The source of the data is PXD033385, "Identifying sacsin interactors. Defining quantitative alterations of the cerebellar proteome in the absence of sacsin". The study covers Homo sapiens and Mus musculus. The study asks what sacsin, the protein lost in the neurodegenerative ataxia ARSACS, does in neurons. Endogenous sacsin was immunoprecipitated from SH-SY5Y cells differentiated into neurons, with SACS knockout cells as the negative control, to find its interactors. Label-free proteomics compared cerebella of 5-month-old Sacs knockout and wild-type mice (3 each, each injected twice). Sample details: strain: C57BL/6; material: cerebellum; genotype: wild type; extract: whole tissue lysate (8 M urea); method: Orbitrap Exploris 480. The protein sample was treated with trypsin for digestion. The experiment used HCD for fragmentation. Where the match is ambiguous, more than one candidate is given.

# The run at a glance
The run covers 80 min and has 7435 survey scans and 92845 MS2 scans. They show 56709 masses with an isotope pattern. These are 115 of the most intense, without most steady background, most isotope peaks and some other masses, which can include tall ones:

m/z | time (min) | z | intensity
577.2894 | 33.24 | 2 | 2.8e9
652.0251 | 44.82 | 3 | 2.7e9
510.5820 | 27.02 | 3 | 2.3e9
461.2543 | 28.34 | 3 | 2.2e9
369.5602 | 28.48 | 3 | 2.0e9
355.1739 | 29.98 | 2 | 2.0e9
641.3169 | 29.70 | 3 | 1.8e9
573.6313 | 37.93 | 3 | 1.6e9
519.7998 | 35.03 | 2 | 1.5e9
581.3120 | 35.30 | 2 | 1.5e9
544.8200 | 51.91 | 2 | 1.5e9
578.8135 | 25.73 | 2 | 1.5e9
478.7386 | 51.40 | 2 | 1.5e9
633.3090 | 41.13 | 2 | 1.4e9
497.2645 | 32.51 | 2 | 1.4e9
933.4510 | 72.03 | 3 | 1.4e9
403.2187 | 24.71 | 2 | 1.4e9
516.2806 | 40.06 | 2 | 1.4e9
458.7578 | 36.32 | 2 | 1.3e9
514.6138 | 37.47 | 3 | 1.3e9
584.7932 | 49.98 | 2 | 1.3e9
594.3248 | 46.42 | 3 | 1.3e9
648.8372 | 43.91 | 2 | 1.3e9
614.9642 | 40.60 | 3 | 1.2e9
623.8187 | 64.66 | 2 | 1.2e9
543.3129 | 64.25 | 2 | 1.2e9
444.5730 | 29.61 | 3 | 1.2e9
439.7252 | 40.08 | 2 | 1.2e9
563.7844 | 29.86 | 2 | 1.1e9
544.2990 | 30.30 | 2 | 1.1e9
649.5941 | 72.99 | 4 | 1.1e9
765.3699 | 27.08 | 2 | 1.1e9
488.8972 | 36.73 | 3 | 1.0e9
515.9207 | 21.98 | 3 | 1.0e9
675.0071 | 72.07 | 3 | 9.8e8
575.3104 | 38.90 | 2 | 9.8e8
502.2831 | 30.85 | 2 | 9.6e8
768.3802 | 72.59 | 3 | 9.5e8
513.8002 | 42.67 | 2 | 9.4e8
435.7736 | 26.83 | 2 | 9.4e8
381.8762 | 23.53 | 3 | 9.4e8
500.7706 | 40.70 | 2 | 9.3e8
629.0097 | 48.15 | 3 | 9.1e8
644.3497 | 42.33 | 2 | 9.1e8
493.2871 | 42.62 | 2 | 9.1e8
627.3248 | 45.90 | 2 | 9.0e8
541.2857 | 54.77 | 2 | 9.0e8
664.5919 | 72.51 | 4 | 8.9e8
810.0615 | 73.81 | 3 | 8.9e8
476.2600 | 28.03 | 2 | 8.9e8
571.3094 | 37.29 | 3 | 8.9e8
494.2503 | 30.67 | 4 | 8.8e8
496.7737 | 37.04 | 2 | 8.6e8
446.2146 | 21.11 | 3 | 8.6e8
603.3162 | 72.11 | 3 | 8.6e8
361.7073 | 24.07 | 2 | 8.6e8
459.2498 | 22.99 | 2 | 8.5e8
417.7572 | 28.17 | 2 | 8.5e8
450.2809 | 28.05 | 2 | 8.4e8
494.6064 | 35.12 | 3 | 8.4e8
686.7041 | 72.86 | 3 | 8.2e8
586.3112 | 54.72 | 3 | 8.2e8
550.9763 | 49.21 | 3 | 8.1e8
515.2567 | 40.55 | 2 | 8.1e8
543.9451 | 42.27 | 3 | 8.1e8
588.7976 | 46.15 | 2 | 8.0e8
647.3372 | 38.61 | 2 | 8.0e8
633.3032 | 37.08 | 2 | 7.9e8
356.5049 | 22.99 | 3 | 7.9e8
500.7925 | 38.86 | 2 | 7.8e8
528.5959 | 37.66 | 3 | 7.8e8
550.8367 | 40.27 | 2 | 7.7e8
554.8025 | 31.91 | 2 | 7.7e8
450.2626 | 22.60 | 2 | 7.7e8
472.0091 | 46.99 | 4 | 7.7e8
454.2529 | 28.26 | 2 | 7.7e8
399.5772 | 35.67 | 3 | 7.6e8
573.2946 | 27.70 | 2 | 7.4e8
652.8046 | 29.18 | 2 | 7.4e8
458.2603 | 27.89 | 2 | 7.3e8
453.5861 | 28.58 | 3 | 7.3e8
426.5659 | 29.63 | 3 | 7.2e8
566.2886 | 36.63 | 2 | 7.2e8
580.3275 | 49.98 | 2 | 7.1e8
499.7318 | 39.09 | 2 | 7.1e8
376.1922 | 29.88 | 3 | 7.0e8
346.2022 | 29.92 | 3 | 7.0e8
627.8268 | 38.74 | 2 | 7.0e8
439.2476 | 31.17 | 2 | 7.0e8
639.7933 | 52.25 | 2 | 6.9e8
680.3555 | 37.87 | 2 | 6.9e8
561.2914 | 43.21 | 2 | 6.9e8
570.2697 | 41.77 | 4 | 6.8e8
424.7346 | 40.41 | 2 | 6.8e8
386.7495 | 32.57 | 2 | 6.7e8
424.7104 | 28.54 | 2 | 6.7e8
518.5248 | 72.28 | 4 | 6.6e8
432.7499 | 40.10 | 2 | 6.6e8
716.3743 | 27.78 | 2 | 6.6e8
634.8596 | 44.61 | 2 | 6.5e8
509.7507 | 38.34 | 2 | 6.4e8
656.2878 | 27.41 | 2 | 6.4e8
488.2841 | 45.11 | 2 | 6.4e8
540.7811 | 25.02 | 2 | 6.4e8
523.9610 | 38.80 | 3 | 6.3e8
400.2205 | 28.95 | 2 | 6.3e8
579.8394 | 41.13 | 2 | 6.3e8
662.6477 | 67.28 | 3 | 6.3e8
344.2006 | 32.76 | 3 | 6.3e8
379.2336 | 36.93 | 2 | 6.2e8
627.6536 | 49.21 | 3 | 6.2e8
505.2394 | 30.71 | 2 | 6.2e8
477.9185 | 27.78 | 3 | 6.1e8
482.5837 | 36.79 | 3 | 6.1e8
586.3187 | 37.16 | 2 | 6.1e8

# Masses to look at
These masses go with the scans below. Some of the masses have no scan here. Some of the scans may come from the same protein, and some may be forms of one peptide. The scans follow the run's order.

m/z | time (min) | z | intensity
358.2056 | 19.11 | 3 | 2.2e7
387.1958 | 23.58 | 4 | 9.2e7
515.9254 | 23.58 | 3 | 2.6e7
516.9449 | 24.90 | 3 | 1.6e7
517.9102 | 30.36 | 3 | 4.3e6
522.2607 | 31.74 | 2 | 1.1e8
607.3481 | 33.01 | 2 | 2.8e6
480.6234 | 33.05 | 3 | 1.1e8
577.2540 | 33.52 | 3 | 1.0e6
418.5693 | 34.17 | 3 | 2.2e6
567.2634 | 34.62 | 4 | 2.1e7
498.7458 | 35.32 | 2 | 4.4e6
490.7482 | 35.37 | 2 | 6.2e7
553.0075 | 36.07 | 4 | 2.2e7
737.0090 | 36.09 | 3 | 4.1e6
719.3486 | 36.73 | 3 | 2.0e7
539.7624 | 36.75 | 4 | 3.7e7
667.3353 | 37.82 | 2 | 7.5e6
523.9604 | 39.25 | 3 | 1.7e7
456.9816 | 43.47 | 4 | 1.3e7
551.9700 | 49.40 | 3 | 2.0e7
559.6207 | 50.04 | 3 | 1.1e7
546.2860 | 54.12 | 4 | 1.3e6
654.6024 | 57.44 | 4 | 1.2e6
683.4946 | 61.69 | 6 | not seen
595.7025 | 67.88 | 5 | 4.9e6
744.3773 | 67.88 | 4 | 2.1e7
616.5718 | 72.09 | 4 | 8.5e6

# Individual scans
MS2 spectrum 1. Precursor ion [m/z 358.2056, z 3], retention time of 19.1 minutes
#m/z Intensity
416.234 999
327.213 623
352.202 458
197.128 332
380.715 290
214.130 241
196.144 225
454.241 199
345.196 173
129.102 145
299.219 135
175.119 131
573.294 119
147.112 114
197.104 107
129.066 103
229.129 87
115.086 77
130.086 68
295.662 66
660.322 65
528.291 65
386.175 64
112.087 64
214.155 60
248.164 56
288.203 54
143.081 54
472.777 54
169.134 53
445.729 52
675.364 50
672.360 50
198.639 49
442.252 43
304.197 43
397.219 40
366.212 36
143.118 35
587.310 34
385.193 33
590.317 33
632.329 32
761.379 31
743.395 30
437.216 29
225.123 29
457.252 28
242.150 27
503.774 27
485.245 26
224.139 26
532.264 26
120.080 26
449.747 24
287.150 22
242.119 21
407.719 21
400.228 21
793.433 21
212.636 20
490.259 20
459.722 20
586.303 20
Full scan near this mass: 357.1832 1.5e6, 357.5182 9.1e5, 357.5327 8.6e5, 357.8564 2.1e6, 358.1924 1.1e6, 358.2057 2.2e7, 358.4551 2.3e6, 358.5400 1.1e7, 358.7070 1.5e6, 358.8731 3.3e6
Interpretation: QIAAVMQRR
Match probability: 99%
Peaks accounted for:
175.119	y_1 +R
590.317	y_4 +MQR
295.662	y_4++
345.196	y_5++ +V
380.715	y_6++ +A
416.234	y_7++ +A
472.777	y_8++ +I
242.150	b_2 +QI
449.747	b_8++
442.252	y_3-NH3
573.294	y_4-NH3
287.150	y_4-NH3++
672.360	y_5-NH3
743.395	y_6-NH3
407.719	y_7-NH3++
224.139	b_2-H2O
225.123	b_2-NH3
366.212	b_4-H2O
214.155	a_2
352.202	precursor-H2O+++
115.086	AA-CO internal
143.081	AA internal
112.087	R-NH3 immonium

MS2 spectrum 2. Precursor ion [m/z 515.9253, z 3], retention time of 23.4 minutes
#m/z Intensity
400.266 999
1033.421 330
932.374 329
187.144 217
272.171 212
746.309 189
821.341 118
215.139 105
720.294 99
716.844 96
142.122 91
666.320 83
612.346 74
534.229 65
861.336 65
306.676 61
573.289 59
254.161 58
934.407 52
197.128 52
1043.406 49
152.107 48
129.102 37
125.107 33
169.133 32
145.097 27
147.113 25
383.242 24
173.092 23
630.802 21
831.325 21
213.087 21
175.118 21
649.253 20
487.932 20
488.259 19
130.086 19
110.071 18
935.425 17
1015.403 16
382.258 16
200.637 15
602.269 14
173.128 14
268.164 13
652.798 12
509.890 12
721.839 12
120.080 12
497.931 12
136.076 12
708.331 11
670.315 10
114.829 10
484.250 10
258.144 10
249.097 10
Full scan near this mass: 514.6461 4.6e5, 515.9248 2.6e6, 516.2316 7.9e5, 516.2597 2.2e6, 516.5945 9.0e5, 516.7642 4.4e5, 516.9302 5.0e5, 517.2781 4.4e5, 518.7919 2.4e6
Interpretation: LTADFRDDPDPRK
Match probability: 99%
Peaks accounted for:
147.113	y_1 +K
400.266	y_3 +PR
200.637	y_3++
612.346	y_5 +PD
306.676	y_5++
573.289	y_9++
630.802	y_10++ +D
666.320	y_11++ +A
716.844	y_12++ +T
215.139	b_2 +LT
129.102	y_1-H2O
130.086	y_1-NH3
382.258	y_3-H2O
383.242	y_3-NH3
708.331	y_12-NH3++
197.128	b_2-H2O
268.164	b_3-H2O
187.144	a_2
145.097	TA-CO internal
173.092	TA internal
213.087	DP internal
254.161	PR internal
534.229	DFRD internal
120.080	F immonium

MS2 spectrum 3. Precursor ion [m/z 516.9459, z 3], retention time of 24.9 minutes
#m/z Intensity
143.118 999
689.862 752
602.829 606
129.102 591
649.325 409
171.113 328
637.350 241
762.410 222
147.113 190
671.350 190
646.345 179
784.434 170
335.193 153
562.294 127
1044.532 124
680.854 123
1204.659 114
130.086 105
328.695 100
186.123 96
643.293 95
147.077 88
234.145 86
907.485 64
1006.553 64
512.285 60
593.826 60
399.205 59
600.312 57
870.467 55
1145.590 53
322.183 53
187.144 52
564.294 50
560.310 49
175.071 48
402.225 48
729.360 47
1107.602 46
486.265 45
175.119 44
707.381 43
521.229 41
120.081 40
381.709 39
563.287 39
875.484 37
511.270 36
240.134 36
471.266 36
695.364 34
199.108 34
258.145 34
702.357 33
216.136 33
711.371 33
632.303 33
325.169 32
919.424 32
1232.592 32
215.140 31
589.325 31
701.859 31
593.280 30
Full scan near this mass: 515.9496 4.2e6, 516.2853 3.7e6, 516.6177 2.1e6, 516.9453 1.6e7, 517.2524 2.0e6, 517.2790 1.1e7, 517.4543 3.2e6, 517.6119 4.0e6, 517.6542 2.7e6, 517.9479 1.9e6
Interpretation: AVSSPTVSRLTDTSK
Match probability: 99%
Peaks accounted for:
147.113	y_1 +K
234.145	y_2 +S
335.193	y_3 +T
907.485	y_8
1006.553	y_9 +V
1107.602	y_10 +T
1204.659	y_11 +P
602.829	y_11++
646.345	y_12++ +S
689.862	y_13++ +S
171.113	b_2 +AV
258.145	b_3 +S
701.859	b_14++
129.102	y_1-H2O
130.086	y_1-NH3
216.136	y_2-H2O
593.826	y_11-H2O++
680.854	y_13-H2O++
240.134	b_3-H2O
711.371	b_8-H2O
143.118	a_2
511.270	precursor-NH3+++
147.077	SS-CO internal
175.071	SS internal
187.144	LT-CO internal
199.108	PT internal
215.140	LT internal
486.265	RLTD internal
702.357	b_14++ isotope

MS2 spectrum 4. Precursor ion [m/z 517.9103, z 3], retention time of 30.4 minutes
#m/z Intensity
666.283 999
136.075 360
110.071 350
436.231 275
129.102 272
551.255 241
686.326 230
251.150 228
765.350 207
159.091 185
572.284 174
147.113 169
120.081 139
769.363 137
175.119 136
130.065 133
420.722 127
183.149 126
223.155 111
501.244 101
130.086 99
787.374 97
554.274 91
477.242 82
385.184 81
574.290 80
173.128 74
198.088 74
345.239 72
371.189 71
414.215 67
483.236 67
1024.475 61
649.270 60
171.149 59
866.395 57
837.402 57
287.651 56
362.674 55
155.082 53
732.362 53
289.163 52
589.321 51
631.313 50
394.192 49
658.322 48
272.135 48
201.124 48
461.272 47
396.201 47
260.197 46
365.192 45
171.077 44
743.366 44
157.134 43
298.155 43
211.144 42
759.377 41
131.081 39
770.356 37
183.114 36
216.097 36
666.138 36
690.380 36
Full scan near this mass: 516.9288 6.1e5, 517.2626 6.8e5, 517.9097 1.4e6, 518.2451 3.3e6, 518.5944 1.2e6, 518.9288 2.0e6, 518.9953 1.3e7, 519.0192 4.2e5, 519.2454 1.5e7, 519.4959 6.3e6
Interpretation: HLYSANTVDDFNR
Match probability: 99%
Peaks accounted for:
175.119	y_1 +R
289.163	y_2 +N
436.231	y_3 +F
551.255	y_4 +D
666.283	y_5 +D
765.350	y_6 +V
866.395	y_7 +T
251.150	b_2 +HL
414.215	b_3 +Y
501.244	b_4 +S
572.284	b_5 +A
686.326	b_6 +N
787.374	b_7 +T
394.192	b_7++
272.135	y_2-NH3
396.201	b_3-H2O
483.236	b_4-H2O
554.274	b_5-H2O
769.363	b_7-H2O
770.356	b_7-NH3
385.184	b_7-H2O++
223.155	a_2
759.377	a_7
173.128	TV-CO internal
183.114	TV-H2O internal
198.088	NT-H2O internal
201.124	TV internal
216.097	NT internal
110.071	H immonium
120.081	F immonium
136.075	Y immonium

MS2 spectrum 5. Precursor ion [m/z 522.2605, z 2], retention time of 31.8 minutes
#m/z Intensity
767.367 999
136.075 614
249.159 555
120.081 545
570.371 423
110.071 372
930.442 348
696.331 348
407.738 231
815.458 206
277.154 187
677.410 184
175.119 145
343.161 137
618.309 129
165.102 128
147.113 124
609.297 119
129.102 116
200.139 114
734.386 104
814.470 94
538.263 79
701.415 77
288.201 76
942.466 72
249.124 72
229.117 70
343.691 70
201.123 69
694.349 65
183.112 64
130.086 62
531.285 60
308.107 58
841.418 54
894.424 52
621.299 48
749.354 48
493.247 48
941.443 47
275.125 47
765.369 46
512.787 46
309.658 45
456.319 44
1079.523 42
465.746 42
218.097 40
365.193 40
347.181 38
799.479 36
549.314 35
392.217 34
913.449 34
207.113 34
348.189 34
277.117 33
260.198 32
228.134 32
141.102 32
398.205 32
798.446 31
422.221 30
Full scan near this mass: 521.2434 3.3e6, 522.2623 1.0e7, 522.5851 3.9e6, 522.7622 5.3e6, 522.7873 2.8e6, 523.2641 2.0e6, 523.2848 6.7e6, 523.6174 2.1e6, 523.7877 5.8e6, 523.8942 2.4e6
Interpretation: LYASAFSER
Match probability: 99%
Peaks accounted for:
175.119	y_1 +R
538.263	y_4 +FSE
609.297	y_5 +A
696.331	y_6 +S
767.367	y_7 +A
930.442	y_8 +Y
277.154	b_2 +LY
348.189	b_3 +A
749.354	y_7-H2O
249.159	a_2
120.081	F immonium
136.075	Y immonium

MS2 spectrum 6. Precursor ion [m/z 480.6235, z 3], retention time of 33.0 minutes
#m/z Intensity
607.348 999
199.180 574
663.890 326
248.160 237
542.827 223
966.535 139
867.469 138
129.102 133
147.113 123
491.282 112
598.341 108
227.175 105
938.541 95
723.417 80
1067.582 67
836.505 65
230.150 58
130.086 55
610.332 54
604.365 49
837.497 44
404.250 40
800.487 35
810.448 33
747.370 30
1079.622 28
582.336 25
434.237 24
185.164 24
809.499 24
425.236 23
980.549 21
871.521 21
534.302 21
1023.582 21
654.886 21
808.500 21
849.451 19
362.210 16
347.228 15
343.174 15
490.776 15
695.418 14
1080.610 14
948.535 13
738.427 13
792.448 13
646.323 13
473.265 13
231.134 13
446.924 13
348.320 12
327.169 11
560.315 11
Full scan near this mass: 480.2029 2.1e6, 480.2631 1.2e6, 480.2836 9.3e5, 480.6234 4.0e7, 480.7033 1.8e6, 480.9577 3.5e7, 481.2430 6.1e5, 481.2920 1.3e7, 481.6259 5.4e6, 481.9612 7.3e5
Interpretation: LIEGRAPVISGVTK
Match probability: 99%
Peaks accounted for:
147.113	y_1 +K
248.160	y_2 +T
347.228	y_3 +V
404.250	y_4 +G
491.282	y_5 +S
604.365	y_6 +I
800.487	y_8 +PV
871.521	y_9 +A
542.827	y_11++ +GR
607.348	y_12++ +E
663.890	y_13++ +I
227.175	b_2 +LI
836.505	b_8
129.102	y_1-H2O
130.086	y_1-NH3
230.150	y_2-H2O
231.134	y_2-NH3
598.341	y_12-H2O++
654.886	y_13-H2O++
199.180	a_2
808.500	a_8
343.174	EGR internal

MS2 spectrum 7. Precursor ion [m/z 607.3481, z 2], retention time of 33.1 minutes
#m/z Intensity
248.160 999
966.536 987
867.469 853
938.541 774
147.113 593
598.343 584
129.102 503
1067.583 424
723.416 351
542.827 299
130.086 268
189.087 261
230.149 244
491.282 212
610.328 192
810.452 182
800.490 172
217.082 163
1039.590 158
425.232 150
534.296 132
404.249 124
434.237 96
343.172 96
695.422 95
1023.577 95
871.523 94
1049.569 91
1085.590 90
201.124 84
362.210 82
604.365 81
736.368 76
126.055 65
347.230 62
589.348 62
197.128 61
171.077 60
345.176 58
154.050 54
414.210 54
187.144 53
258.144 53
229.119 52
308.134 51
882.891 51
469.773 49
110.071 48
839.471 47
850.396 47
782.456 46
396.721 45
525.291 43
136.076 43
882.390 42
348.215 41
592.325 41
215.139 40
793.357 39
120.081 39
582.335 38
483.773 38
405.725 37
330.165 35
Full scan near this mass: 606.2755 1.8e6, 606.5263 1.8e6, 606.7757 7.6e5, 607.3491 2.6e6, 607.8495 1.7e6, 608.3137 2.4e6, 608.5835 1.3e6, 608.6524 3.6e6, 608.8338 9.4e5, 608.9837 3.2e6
Relative to scan 6, this peptide measures about 226.17 Da lighter. Recurring here: scan 6's y_2, y_3, y_4, y_5, y_6, y_8, y_9 and y_11++. Moved by the same mass: scan 6's b_8 to 610.328 (b_6 here).
Interpretation: EGRAPVISGVTK
Match probability: 99%
Peaks accounted for:
147.113	y_1 +K
248.160	y_2 +T
347.230	y_3 +V
404.249	y_4 +G
491.282	y_5 +S
604.365	y_6 +I
800.490	y_8 +PV
871.523	y_9 +A
542.827	y_11++ +GR
343.172	b_3 +EGR
414.210	b_4 +A
610.328	b_6 +PV
723.416	b_7 +I
362.210	b_7++
810.452	b_8 +S
405.725	b_8++
867.469	b_9 +G
434.237	b_9++
966.536	b_10 +V
483.773	b_10++
1067.583	b_11 +T
534.296	b_11++
129.102	y_1-H2O
130.086	y_1-NH3
230.149	y_2-H2O
592.325	b_6-H2O
396.721	b_8-H2O++
425.232	b_9-H2O++
1049.569	b_11-H2O
525.291	b_11-H2O++
582.335	a_6
695.422	a_7
782.456	a_8
839.471	a_9
938.541	a_10
1039.590	a_11
598.343	precursor-H2O++
197.128	PV internal
201.124	IS internal
258.144	ISG internal
345.176	SGVT internal

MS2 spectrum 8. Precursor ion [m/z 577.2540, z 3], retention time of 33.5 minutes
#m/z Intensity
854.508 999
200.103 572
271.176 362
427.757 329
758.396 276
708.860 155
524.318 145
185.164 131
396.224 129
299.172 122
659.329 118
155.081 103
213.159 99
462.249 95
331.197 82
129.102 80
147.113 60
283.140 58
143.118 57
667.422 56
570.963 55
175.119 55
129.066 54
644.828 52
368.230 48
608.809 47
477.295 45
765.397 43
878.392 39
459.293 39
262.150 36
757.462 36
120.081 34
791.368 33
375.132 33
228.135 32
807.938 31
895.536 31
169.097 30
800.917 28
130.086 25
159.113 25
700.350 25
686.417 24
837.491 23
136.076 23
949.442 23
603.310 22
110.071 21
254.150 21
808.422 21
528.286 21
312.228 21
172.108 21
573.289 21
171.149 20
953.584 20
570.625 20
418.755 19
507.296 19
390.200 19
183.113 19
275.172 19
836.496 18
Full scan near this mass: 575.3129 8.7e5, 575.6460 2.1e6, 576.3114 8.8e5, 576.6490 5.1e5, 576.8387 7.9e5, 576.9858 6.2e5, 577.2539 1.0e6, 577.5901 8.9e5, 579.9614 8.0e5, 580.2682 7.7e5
Interpretation: VSDFGQM(+15.99)ASGMNVDAGK
Match probability: 90%
Peaks accounted for:
147.113	y_1 +K
275.172	y_3 +AG
390.200	y_4 +D
603.310	y_6 +NV
791.368	y_8 +GM
949.442	y_10 +AS
129.102	y_1-H2O
130.086	y_1-NH3
169.097	b_2-H2O
159.113	a_2
120.081	F immonium

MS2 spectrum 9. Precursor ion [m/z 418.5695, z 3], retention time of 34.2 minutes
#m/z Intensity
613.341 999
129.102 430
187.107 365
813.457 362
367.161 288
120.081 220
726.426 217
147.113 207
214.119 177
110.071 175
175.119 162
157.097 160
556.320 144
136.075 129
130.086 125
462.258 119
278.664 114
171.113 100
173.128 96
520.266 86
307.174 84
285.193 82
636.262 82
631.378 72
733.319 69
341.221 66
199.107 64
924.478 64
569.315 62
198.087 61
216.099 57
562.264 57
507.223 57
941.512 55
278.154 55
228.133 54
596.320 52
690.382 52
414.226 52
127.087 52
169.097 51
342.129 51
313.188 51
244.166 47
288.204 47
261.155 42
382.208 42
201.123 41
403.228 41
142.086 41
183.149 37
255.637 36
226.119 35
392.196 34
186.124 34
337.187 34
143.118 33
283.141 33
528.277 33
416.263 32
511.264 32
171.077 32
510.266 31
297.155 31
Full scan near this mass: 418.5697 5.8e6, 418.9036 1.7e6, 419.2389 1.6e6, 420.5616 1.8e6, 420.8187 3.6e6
Interpretation: VGGVQSLGGT(-18.01)GALR
Match probability: 85%
Peaks accounted for:
175.119	y_1 +R
288.204	y_2 +L
416.263	y_4 +GA
556.320	y_6 +GT(-18.01)
278.664	y_6++
613.341	y_7 +G
307.174	y_7++
726.426	y_8 +L
813.457	y_9 +S
941.512	y_10 +Q
157.097	b_2 +VG
214.119	b_3 +G
313.188	b_4 +V
528.277	b_6 +QS
596.320	y_7-NH3
462.258	y_10-H2O++
510.266	b_6-H2O
129.102	a_2
186.124	a_3
285.193	a_4
143.118	LG-CO internal
171.113	LG internal
173.128	SL-CO internal
198.087	GGT(-18.01) internal
201.123	SL internal
216.099	QS internal
228.133	VQ internal

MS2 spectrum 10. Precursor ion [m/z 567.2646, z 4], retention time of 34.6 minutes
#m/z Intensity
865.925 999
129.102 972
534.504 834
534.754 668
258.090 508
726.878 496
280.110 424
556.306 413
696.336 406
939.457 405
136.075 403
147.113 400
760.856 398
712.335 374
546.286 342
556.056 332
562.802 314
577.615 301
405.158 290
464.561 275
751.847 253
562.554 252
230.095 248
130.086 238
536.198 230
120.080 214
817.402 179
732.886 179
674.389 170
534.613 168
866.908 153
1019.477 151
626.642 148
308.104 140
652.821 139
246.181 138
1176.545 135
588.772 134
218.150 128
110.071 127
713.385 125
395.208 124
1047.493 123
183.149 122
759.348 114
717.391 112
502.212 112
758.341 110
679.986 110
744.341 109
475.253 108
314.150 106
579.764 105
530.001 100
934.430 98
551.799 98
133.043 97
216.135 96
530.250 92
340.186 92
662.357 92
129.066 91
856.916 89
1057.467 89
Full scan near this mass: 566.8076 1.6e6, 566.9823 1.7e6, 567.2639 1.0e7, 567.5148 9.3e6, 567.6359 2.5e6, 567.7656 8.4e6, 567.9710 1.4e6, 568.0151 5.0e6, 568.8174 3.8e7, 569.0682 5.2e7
Interpretation: MPC(+57.02)FPIESKEEEDKAEQAK
Match probability: 99%
Peaks accounted for:
147.113	y_1 +K
218.150	y_2 +A
475.253	y_4 +EQ
546.286	y_5 +A
674.389	y_6 +K
395.208	y_7++ +D
1047.493	y_9 +EE
1176.545	y_10 +E
588.772	y_10++
652.821	y_11++ +K
696.336	y_12++ +S
464.561	y_12+++
760.856	y_13++ +E
817.402	y_14++ +I
865.925	y_15++ +P
577.615	y_15+++
939.457	y_16++ +F
626.642	y_16+++
1019.477	y_17++ +C(+57.02)
679.986	y_17+++
712.335	y_18+++ +P
534.504	y_18++++
536.198	b_4
129.102	y_1-H2O
130.086	y_1-NH3
579.764	y_10-H2O++
751.847	y_13-H2O++
856.916	y_15-H2O++
216.135	SK internal
230.095	PC(+57.02)-CO internal
258.090	PC(+57.02) internal
280.110	C(+57.02)F-CO internal
308.104	C(+57.02)F internal
340.186	PIE internal
405.158	PC(+57.02)F internal
502.212	PC(+57.02)FP internal
744.341	PC(+57.02)FPIE internal
120.080	F immonium
133.043	C(cam) immonium
534.754	y_18++++ isotope

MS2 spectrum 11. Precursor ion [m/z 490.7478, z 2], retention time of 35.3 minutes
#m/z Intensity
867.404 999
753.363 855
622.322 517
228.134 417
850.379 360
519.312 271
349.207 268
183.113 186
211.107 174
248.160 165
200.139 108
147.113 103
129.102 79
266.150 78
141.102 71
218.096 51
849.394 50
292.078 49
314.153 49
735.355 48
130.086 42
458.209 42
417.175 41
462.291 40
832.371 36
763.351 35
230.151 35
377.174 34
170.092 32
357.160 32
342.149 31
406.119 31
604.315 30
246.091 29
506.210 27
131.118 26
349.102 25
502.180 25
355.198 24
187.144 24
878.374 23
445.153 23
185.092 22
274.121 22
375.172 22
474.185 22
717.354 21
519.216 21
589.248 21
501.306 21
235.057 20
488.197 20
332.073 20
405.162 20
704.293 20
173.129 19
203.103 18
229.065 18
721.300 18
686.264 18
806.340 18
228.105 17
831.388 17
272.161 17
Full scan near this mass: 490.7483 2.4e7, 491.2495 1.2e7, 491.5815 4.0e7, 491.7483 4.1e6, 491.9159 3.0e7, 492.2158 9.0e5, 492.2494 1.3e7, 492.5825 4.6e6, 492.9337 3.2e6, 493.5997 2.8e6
Interpretation: INMCGLTTK
Match probability: 99%
Peaks accounted for:
147.113	y_1 +K
248.160	y_2 +T
349.207	y_3 +T
462.291	y_4 +L
519.312	y_5 +G
622.322	y_6 +C
753.363	y_7 +M
867.404	y_8 +N
228.134	b_2 +IN
129.102	y_1-H2O
130.086	y_1-NH3
230.151	y_2-H2O
501.306	y_5-H2O
604.315	y_6-H2O
735.355	y_7-H2O
849.394	y_8-H2O
850.379	y_8-NH3
211.107	b_2-NH3
342.149	b_3-NH3
445.153	b_4-NH3
502.180	b_5-NH3
200.139	a_2
185.092	TT-H2O internal
203.103	TT internal
218.096	NM-CO internal
235.057	MC internal
246.091	NM internal
272.161	GLT internal
274.121	CGL internal
292.078	MCG internal
349.102	NMC internal
375.172	CGLT internal
405.162	MCGL internal
406.119	NMCG internal

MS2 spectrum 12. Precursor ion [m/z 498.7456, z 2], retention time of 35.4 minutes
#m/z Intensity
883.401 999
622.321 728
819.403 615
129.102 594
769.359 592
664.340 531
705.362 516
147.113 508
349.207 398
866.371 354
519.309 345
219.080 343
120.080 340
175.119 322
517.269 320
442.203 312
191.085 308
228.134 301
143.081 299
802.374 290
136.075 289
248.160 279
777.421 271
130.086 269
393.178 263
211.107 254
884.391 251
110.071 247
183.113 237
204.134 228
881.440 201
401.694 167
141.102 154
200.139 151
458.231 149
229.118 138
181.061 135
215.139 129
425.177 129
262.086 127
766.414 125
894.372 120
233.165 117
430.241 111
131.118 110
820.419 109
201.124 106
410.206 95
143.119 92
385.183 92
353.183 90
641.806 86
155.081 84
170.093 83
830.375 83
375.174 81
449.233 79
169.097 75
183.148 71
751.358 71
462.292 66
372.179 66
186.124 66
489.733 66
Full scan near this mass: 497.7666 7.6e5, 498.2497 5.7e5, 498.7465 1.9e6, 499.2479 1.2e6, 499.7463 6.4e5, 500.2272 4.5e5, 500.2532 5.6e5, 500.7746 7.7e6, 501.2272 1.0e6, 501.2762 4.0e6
Relative to scan 11, this peptide measures about 16.00 Da heavier. Shared peaks include scan 11's b_2, y_1, y_2, y_3, y_4, y_5 and y_6. Shifted by that mass: scan 11's y_7 to 769.359, y_8 to 883.401.
Interpretation: INM(+15.99)CGLTTK
Match probability: 99%
Peaks accounted for:
147.113	y_1 +K
248.160	y_2 +T
349.207	y_3 +T
462.292	y_4 +L
519.309	y_5 +G
622.321	y_6 +C
769.359	y_7 +M(+15.99)
385.183	y_7++
883.401	y_8 +N
442.203	y_8++
228.134	b_2 +IN
375.174	b_3 +M(+15.99)
129.102	y_1-H2O
130.086	y_1-NH3
705.362	y_7-CH4SO
353.183	y_7-CH4SO++
819.403	y_8-CH4SO
866.371	y_8-NH3
410.206	y_8-CH4SO++
211.107	b_2-NH3
200.139	a_2

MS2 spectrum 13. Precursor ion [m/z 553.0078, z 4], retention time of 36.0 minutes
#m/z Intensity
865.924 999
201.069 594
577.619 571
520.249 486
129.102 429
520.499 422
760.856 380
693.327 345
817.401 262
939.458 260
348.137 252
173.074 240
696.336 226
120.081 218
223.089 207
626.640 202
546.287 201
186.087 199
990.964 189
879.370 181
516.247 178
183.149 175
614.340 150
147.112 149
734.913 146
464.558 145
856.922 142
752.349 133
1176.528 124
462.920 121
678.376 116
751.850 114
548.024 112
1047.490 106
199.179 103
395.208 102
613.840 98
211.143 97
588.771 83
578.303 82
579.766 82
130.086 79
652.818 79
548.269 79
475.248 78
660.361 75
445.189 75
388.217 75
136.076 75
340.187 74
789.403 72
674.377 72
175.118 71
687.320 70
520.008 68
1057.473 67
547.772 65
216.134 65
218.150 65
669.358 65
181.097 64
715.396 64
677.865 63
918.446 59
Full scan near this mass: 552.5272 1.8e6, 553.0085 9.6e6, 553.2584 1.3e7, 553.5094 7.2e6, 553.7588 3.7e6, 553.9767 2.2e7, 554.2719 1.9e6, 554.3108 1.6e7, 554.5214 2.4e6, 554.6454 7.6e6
Against scan 10, the neutral mass is about 57.03 Da lighter. Shared peaks include scan 10's y_12++, y_12+++, y_13++, y_14++, y_15++, y_15+++, y_16++ and y_16+++. Moved by the same mass, divided by the ion's charge: that scan's y_17++ to 990.964, y_18+++ to 693.327, y_18++++ to 520.249.
Interpretation: MPCFPIESKEEEDKAEQAK
Match probability: 99%
Peaks accounted for:
147.112	y_1 +K
218.150	y_2 +A
475.248	y_4 +EQ
546.287	y_5 +A
674.377	y_6 +K
789.403	y_7 +D
395.208	y_7++
918.446	y_8 +E
1047.490	y_9 +E
1176.528	y_10 +E
588.771	y_10++
652.818	y_11++ +K
696.336	y_12++ +S
464.558	y_12+++
760.856	y_13++ +E
817.401	y_14++ +I
865.924	y_15++ +P
577.619	y_15+++
939.458	y_16++ +F
626.640	y_16+++
990.964	y_17++ +C
693.327	y_18+++ +P
520.249	y_18++++
129.102	y_1-H2O
130.086	y_1-NH3
579.766	y_10-H2O++
687.320	y_12-H2O++
751.850	y_13-H2O++
752.349	y_13-NH3++
856.922	y_15-H2O++
173.074	PC-CO internal
183.149	PI-CO internal
201.069	PC internal
211.143	PI internal
216.134	SK internal
340.187	PIE internal
348.137	PCF internal
445.189	PCFP internal
120.081	F immonium
520.499	y_18++++ isotope

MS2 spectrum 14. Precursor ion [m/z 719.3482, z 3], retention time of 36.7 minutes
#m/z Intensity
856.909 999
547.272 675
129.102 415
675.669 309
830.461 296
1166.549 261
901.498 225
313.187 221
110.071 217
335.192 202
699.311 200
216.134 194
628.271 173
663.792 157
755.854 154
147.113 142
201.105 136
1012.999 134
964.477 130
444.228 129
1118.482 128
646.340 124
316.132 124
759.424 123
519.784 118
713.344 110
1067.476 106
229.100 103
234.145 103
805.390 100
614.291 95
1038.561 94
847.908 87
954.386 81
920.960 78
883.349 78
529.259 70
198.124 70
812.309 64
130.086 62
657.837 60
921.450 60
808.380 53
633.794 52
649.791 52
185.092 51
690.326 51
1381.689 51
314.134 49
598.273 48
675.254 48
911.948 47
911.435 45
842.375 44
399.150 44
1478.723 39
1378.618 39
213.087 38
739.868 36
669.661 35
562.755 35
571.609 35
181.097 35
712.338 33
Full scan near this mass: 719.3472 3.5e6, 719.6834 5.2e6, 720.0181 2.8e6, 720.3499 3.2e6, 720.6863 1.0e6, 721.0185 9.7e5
Interpretation: MPSKPGEDFEHAALVPDTSK
Match probability: 99%
Peaks accounted for:
147.113	y_1 +K
234.145	y_2 +S
335.192	y_3 +T
547.272	y_5 +PD
646.340	y_6 +V
759.424	y_7 +L
830.461	y_8 +A
901.498	y_9 +A
1038.561	y_10 +H
519.784	y_10++
657.837	y_12++ +FE
808.380	y_15++ +GED
856.909	y_16++ +P
920.960	y_17++ +K
964.477	y_18++ +S
1012.999	y_19++ +P
675.669	y_19+++
229.100	b_2 +MP
316.132	b_3 +S
444.228	b_4 +K
842.375	b_8
1118.482	b_10 +FE
628.271	b_11++ +H
663.792	b_12++ +A
699.311	b_13++ +A
755.854	b_14++ +L
805.390	b_15++ +V
911.435	b_17++ +PD
129.102	y_1-H2O
130.086	y_1-NH3
216.134	y_2-H2O
529.259	y_5-H2O
847.908	y_16-H2O++
911.948	y_17-H2O++
201.105	a_2
713.344	precursor-H2O+++
185.092	PS internal
213.087	PD internal
313.187	PSK internal
314.134	PDT internal
399.150	PGED internal
110.071	H immonium

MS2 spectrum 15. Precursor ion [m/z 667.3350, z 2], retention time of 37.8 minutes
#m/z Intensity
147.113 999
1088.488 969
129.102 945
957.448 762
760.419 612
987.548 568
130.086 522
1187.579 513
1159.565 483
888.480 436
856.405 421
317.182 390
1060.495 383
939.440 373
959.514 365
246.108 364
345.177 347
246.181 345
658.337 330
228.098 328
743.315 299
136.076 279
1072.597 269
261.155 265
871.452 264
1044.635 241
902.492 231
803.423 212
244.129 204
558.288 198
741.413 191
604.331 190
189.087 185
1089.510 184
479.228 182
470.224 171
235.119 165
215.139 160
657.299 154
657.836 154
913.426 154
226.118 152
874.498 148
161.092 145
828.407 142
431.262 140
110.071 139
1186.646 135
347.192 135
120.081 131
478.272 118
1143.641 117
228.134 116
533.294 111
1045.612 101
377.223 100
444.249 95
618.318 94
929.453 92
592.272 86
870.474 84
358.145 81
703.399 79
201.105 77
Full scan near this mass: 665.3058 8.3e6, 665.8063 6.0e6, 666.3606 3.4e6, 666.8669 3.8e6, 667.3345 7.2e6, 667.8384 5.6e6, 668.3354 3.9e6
Interpretation: MREYYITMVK
Match probability: 99%
Peaks accounted for:
147.113	y_1 +K
246.181	y_2 +V
377.223	y_3 +M
478.272	y_4 +T
743.315	b_5
856.405	b_6 +I
957.448	b_7 +T
479.228	b_7++
1088.488	b_8 +M
129.102	y_1-H2O
130.086	y_1-NH3
939.440	b_7-H2O
470.224	b_7-H2O++
828.407	a_6
929.453	a_7
1060.495	a_8
658.337	precursor-H2O++
136.076	Y immonium
Further peaks fit a co-eluting peptide: TSGVVQGVASVAEK/2 at m/z 666.36, with b_2 189.087, b_3 246.108, b_4 345.177, y_3 347.192, y_5 533.294, y_6 604.331, y_7 703.399, y_8 760.419, y_9 888.480, y_10 987.548, y_12 1143.641

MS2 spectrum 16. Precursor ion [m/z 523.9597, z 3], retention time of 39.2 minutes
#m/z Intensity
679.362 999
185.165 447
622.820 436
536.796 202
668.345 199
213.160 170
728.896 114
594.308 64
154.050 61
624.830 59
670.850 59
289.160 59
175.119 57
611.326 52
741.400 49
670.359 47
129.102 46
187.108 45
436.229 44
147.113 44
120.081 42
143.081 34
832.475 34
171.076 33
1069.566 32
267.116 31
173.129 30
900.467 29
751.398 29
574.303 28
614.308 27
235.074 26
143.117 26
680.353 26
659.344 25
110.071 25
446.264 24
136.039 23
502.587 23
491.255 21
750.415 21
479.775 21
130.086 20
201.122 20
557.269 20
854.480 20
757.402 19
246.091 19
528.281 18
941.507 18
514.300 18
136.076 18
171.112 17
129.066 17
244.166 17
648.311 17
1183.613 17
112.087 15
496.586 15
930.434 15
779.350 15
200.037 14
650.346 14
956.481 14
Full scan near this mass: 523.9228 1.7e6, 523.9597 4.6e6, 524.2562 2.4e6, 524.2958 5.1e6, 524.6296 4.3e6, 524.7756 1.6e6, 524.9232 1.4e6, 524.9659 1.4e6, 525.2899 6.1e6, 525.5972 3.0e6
Interpretation: LVLGDNSLAIRENR
Match probability: 99%
Peaks accounted for:
175.119	y_1 +R
289.160	y_2 +N
574.303	y_4 +RE
479.775	y_8++
536.796	y_9++ +N
594.308	y_10++ +D
622.820	y_11++ +G
679.362	y_12++ +L
728.896	y_13++ +V
213.160	b_2 +LV
670.359	y_5-NH3
741.400	y_6-NH3
854.480	y_7-NH3
941.507	y_8-NH3
528.281	y_9-NH3++
614.308	y_11-NH3++
670.850	y_12-NH3++
185.165	a_2
143.117	LG-CO internal
171.112	LG internal
173.129	SL-CO internal
201.122	SL internal
112.087	R-NH3 immonium

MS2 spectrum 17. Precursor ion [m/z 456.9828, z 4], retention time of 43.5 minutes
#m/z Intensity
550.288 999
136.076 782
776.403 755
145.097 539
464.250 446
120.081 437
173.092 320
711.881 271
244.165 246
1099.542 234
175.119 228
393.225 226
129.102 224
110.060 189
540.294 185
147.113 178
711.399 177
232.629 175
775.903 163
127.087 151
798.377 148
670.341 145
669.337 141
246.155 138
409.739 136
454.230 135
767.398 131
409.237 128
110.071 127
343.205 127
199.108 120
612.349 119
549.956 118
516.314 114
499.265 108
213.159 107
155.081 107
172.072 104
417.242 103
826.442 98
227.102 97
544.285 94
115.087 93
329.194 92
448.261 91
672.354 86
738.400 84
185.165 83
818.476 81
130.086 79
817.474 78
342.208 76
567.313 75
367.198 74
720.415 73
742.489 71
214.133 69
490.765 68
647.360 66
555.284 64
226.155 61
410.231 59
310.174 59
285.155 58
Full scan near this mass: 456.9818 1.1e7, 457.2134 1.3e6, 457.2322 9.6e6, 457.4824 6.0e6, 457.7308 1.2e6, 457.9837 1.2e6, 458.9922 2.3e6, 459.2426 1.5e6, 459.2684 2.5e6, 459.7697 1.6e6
Interpretation: AGRVDLVDESGYVPGYK
Match probability: 99%
Peaks accounted for:
147.113	y_1 +K
310.174	y_2 +Y
367.198	y_3 +G
464.250	y_4 +P
232.629	y_4++
499.265	b_5
612.349	b_6 +L
826.442	b_8 +VD
1099.542	b_11 +ESG
129.102	y_1-H2O
130.086	y_1-NH3
136.076	Y immonium
Further peaks fit a co-eluting peptide: ATPEERPKLEEFFAR/4 at m/z 455.74, with b_2 173.092, y_1 175.119, y_2 246.155, y_3 393.225, y_4 540.294, y_5 669.337, y_6 798.377

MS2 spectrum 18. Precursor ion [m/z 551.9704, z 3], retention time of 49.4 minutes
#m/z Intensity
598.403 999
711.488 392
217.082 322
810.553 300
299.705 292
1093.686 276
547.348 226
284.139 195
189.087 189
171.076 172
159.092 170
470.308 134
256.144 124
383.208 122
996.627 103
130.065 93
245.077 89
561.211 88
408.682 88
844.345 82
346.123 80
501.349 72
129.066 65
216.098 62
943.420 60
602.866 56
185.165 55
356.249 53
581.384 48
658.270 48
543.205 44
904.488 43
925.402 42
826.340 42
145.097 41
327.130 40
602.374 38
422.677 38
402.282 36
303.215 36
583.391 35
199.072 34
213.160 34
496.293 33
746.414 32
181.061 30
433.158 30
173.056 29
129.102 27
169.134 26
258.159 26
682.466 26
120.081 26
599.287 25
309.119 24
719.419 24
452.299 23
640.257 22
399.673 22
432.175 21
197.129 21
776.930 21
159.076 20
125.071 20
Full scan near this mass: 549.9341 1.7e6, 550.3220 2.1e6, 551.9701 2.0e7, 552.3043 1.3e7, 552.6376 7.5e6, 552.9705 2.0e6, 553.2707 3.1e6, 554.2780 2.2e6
Interpretation: TDESQPWVLPVVRK
Match probability: 99%
Peaks accounted for:
303.215	y_2 +RK
402.282	y_3 +V
501.349	y_4 +V
598.403	y_5 +P
299.705	y_5++
711.488	y_6 +L
356.249	y_6++
810.553	y_7 +V
996.627	y_8 +W
1093.686	y_9 +P
547.348	y_9++
719.419	y_12++ +ESQ
776.930	y_13++ +D
217.082	b_2 +TD
346.123	b_3 +E
433.158	b_4 +S
561.211	b_5 +Q
658.270	b_6 +P
844.345	b_7 +W
943.420	b_8 +V
129.102	y_1-H2O
581.384	y_5-NH3
602.866	y_10-NH3++
199.072	b_2-H2O
543.205	b_5-H2O
640.257	b_6-H2O
826.340	b_7-H2O
925.402	b_8-H2O
189.087	a_2
169.134	PV-CO internal
185.165	VL-CO internal
197.129	PV internal
213.160	VL internal
216.098	SQ internal
245.077	DE internal
256.144	PW-CO internal
284.139	PW internal
383.208	PWV internal
452.299	PVVR internal
496.293	PWVL internal
159.092	W immonium

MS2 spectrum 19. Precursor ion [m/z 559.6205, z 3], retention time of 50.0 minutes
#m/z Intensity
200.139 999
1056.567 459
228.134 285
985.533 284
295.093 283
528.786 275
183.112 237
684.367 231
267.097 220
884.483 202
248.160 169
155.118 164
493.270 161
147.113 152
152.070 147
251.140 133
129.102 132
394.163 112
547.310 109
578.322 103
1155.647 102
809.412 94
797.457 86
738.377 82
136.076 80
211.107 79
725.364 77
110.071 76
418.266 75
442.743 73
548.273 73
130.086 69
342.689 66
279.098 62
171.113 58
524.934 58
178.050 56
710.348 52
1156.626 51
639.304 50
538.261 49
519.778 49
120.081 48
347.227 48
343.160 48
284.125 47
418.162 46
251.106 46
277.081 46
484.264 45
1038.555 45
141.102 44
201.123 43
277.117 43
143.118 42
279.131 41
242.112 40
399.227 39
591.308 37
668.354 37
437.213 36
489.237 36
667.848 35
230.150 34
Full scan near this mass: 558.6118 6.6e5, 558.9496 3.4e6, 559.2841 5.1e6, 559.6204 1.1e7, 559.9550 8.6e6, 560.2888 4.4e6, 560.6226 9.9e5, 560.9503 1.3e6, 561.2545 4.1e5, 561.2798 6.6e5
Interpretation: not identified

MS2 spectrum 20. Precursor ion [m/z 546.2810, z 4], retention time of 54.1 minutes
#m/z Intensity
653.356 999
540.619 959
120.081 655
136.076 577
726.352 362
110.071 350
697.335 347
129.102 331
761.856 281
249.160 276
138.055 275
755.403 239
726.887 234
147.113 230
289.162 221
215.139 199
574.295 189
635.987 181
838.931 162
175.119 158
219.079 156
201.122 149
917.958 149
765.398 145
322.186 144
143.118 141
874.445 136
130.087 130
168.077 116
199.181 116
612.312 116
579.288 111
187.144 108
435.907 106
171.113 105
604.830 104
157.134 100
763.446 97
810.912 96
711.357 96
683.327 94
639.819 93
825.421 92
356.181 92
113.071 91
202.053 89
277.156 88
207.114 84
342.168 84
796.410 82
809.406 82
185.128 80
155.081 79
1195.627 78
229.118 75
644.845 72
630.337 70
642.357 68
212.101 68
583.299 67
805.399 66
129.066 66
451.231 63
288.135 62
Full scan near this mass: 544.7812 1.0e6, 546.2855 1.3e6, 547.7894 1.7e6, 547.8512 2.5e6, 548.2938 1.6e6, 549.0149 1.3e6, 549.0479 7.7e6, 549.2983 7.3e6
Interpretation: LYASAFSERYLGLHGLDNR
Match probability: 99%
Peaks accounted for:
175.119	y_1 +R
289.162	y_2 +N
574.295	y_5 +GLD
711.357	y_6 +H
356.181	y_6++
765.398	y_13++
838.931	y_14++ +F
874.445	y_15++ +A
583.299	y_15+++
917.958	y_16++ +S
612.312	y_16+++
635.987	y_17+++ +A
277.156	b_2 +LY
796.410	b_14-NH3++
249.160	a_2
110.071	H immonium
120.081	F immonium
136.076	Y immonium

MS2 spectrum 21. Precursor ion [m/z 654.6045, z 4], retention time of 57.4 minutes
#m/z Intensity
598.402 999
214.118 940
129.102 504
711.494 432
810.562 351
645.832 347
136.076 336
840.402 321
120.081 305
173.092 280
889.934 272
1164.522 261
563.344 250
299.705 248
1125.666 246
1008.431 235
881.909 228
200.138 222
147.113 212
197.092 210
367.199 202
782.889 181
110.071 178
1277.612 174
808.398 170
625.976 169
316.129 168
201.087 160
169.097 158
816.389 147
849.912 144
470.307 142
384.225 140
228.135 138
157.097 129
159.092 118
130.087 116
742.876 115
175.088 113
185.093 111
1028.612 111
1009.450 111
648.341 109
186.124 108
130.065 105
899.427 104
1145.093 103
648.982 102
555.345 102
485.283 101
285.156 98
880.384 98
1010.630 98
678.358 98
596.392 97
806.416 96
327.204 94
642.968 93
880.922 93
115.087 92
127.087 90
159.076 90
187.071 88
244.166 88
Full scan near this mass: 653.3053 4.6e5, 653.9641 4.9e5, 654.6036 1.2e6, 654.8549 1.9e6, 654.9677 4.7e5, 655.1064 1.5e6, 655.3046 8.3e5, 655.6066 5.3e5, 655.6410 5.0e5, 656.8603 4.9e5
Interpretation: VNLGVGAYRTDESQPW(+31.99)VLPVVRK
Match probability: 40%
Peaks accounted for:
147.113	y_1 +K
598.402	y_5
299.705	y_5++
200.138	y_5+++
711.494	y_6 +L
810.562	y_7 +V
1028.612	y_8 +W(+31.99)
1125.666	y_9 +P
563.344	y_9++
1145.093	y_20++
214.118	b_2 +VN
327.204	b_3 +L
384.225	b_4 +G
129.102	y_1-H2O
130.087	y_1-NH3
197.092	b_2-NH3
367.199	b_4-NH3
186.124	a_2
157.097	GV internal
228.135	NL internal
285.156	NLG internal
316.129	PW(+31.99) internal
136.076	Y immonium
159.092	W immonium

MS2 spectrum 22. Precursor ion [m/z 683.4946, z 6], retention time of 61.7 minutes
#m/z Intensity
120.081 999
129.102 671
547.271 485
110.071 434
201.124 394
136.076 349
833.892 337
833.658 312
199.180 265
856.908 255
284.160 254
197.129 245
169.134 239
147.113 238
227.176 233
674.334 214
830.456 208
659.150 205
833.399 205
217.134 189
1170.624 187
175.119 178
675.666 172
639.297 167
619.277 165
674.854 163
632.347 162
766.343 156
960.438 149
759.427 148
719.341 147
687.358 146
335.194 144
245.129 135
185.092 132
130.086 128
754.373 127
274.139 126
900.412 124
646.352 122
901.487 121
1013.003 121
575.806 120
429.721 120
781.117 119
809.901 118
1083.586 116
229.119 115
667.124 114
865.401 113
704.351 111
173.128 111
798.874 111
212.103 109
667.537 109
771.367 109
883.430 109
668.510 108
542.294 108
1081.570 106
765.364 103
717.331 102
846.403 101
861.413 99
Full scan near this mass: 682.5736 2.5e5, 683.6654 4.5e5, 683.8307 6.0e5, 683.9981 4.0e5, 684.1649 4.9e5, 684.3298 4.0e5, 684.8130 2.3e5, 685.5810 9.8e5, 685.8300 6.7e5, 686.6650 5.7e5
Relative to scan 14, the neutral mass is about 1939.90 Da heavier. The peaks in common include that scan's y_5, y_6, y_7, y_8, y_9, y_16++, y_19++ and y_19+++.
Interpretation: FPSSFAEPLDKGEMEFKMPSKPGEDFEHAALVPDTSK
Match probability: 90%
Peaks accounted for:
147.113	y_1 +K
335.194	y_3 +TS
547.271	y_5 +PD
274.139	y_5++
646.352	y_6 +V
759.427	y_7 +L
830.456	y_8 +A
901.487	y_9 +A
856.908	y_16++
1013.003	y_19++ +PSK
675.666	y_19+++
719.341	y_20+++ +M
245.129	b_2 +FP
766.343	b_7
129.102	y_1-H2O
130.086	y_1-NH3
771.367	y_14-NH3++
619.277	b_6-H2O
217.134	a_2
110.071	H immonium
120.081	F immonium

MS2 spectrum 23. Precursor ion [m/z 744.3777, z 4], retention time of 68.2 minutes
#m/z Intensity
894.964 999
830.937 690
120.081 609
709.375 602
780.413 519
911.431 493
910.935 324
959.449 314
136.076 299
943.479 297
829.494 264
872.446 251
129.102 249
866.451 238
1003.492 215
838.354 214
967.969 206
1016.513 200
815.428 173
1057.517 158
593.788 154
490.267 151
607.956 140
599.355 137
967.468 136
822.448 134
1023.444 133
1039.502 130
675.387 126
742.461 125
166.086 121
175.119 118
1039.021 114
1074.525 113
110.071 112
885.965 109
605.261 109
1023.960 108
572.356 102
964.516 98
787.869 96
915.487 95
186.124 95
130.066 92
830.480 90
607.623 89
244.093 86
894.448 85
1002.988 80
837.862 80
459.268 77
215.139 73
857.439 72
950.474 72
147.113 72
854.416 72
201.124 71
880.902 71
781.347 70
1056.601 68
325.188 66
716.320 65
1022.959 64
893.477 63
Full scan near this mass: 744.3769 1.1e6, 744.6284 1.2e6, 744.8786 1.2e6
Interpretation: RLSLESEGANEGATAAPELSALEEAFRR
Match probability: 90%
Peaks accounted for:
175.119	y_1 +R
709.375	y_12++
780.413	y_14++ +AA
830.937	y_15++ +T
866.451	y_16++ +A
894.964	y_17++ +G
1016.513	y_19++ +NE
599.355	b_5
815.428	b_7 +SE
872.446	b_8 +G
943.479	b_9 +A
1057.517	b_10 +N
593.788	b_11++ +E
885.965	y_17-H2O++
950.474	y_18-H2O++
915.487	a_9
201.124	LS internal
244.093	NE internal
120.081	F immonium

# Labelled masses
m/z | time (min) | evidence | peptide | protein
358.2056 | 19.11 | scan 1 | QIAAVMQRR | Got1
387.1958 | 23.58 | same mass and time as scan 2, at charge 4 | LTADFRDDPDPRK | Got1
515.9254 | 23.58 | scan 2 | LTADFRDDPDPRK | Got1
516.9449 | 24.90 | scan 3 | AVSSPTVSRLTDTSK | Tppp
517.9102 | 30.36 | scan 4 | HLYSANTVDDFNR | Dpp6
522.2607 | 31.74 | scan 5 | LYASAFSER | Dpp6 (or a close relative)
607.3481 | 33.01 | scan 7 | EGRAPVISGVTK | Tppp
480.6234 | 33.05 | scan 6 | LIEGRAPVISGVTK | Tppp
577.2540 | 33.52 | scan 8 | VSDFGQM(+15.99)ASGMNVDAGK | Map2
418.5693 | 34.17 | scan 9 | VGGVQSLGGT(-18.01)GALR | Got1
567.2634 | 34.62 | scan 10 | MPC(+57.02)FPIESKEEEDKAEQAK | Map2
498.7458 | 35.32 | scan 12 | INM(+15.99)CGLTTK | Got1
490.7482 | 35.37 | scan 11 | INMCGLTTK | Got1
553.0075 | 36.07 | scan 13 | MPCFPIESKEEEDKAEQAK | Map2
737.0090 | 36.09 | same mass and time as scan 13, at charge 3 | MPCFPIESKEEEDKAEQAK | Map2
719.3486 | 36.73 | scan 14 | MPSKPGEDFEHAALVPDTSK | Map2
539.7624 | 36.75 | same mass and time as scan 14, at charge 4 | MPSKPGEDFEHAALVPDTSK | Map2
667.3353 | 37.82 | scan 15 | MREYYITMVK | Dpp6
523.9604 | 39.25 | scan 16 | LVLGDNSLAIRENR | Got1
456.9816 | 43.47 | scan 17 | AGRVDLVDESGYVPGYK | Tppp
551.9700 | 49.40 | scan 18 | TDESQPWVLPVVRK | Got1
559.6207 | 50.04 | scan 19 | unknown | -
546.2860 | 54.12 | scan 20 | LYASAFSERYLGLHGLDNR | Dpp6
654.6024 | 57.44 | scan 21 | VNLGVGAYRTDESQPW(+31.99)VLPVVRK (only a guess) | Got1, if the peptide is right
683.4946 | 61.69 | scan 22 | FPSSFAEPLDKGEMEFKMPSKPGEDFEHAALVPDTSK | Map2
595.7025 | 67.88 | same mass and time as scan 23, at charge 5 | RLSLESEGANEGATAAPELSALEEAFRR | Tppp
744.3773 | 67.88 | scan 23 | RLSLESEGANEGATAAPELSALEEAFRR | Tppp
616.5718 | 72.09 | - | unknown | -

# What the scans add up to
- Scans 1, 2, 9, 11, 12, 16 and 18: 6 peptides of Aspartate aminotransferase, cytoplasmic (Got1, P05201). These scans cover residues 21-33, 43-56, 87-114, 208-216 and 388-396 of its 413 residues. Scan 21 may belong here too.
- Scans 3, 6, 7, 17 and 23: 5 peptides of Tubulin polymerization-promoting protein (Tppp, Q7TQD2). These scans cover residues 29-56, 142-170 and 189-205 of its 218 residues.
- Scans 4, 5, 15 and 20: 4 peptides of A-type potassium channel modulatory protein DPP6 (Dpp6, Q9Z218). These scans cover residues 317-326, 452-464 and 686-704 of its 804 residues. 1 of the peptides could also come from a close relative.
- Scans 8, 10, 13, 14 and 22: 4 peptides of Microtubule-associated protein 2 (Map2, P20357). These scans cover residues 167-203, 757-775 and 1056-1072 of its 1828 residues.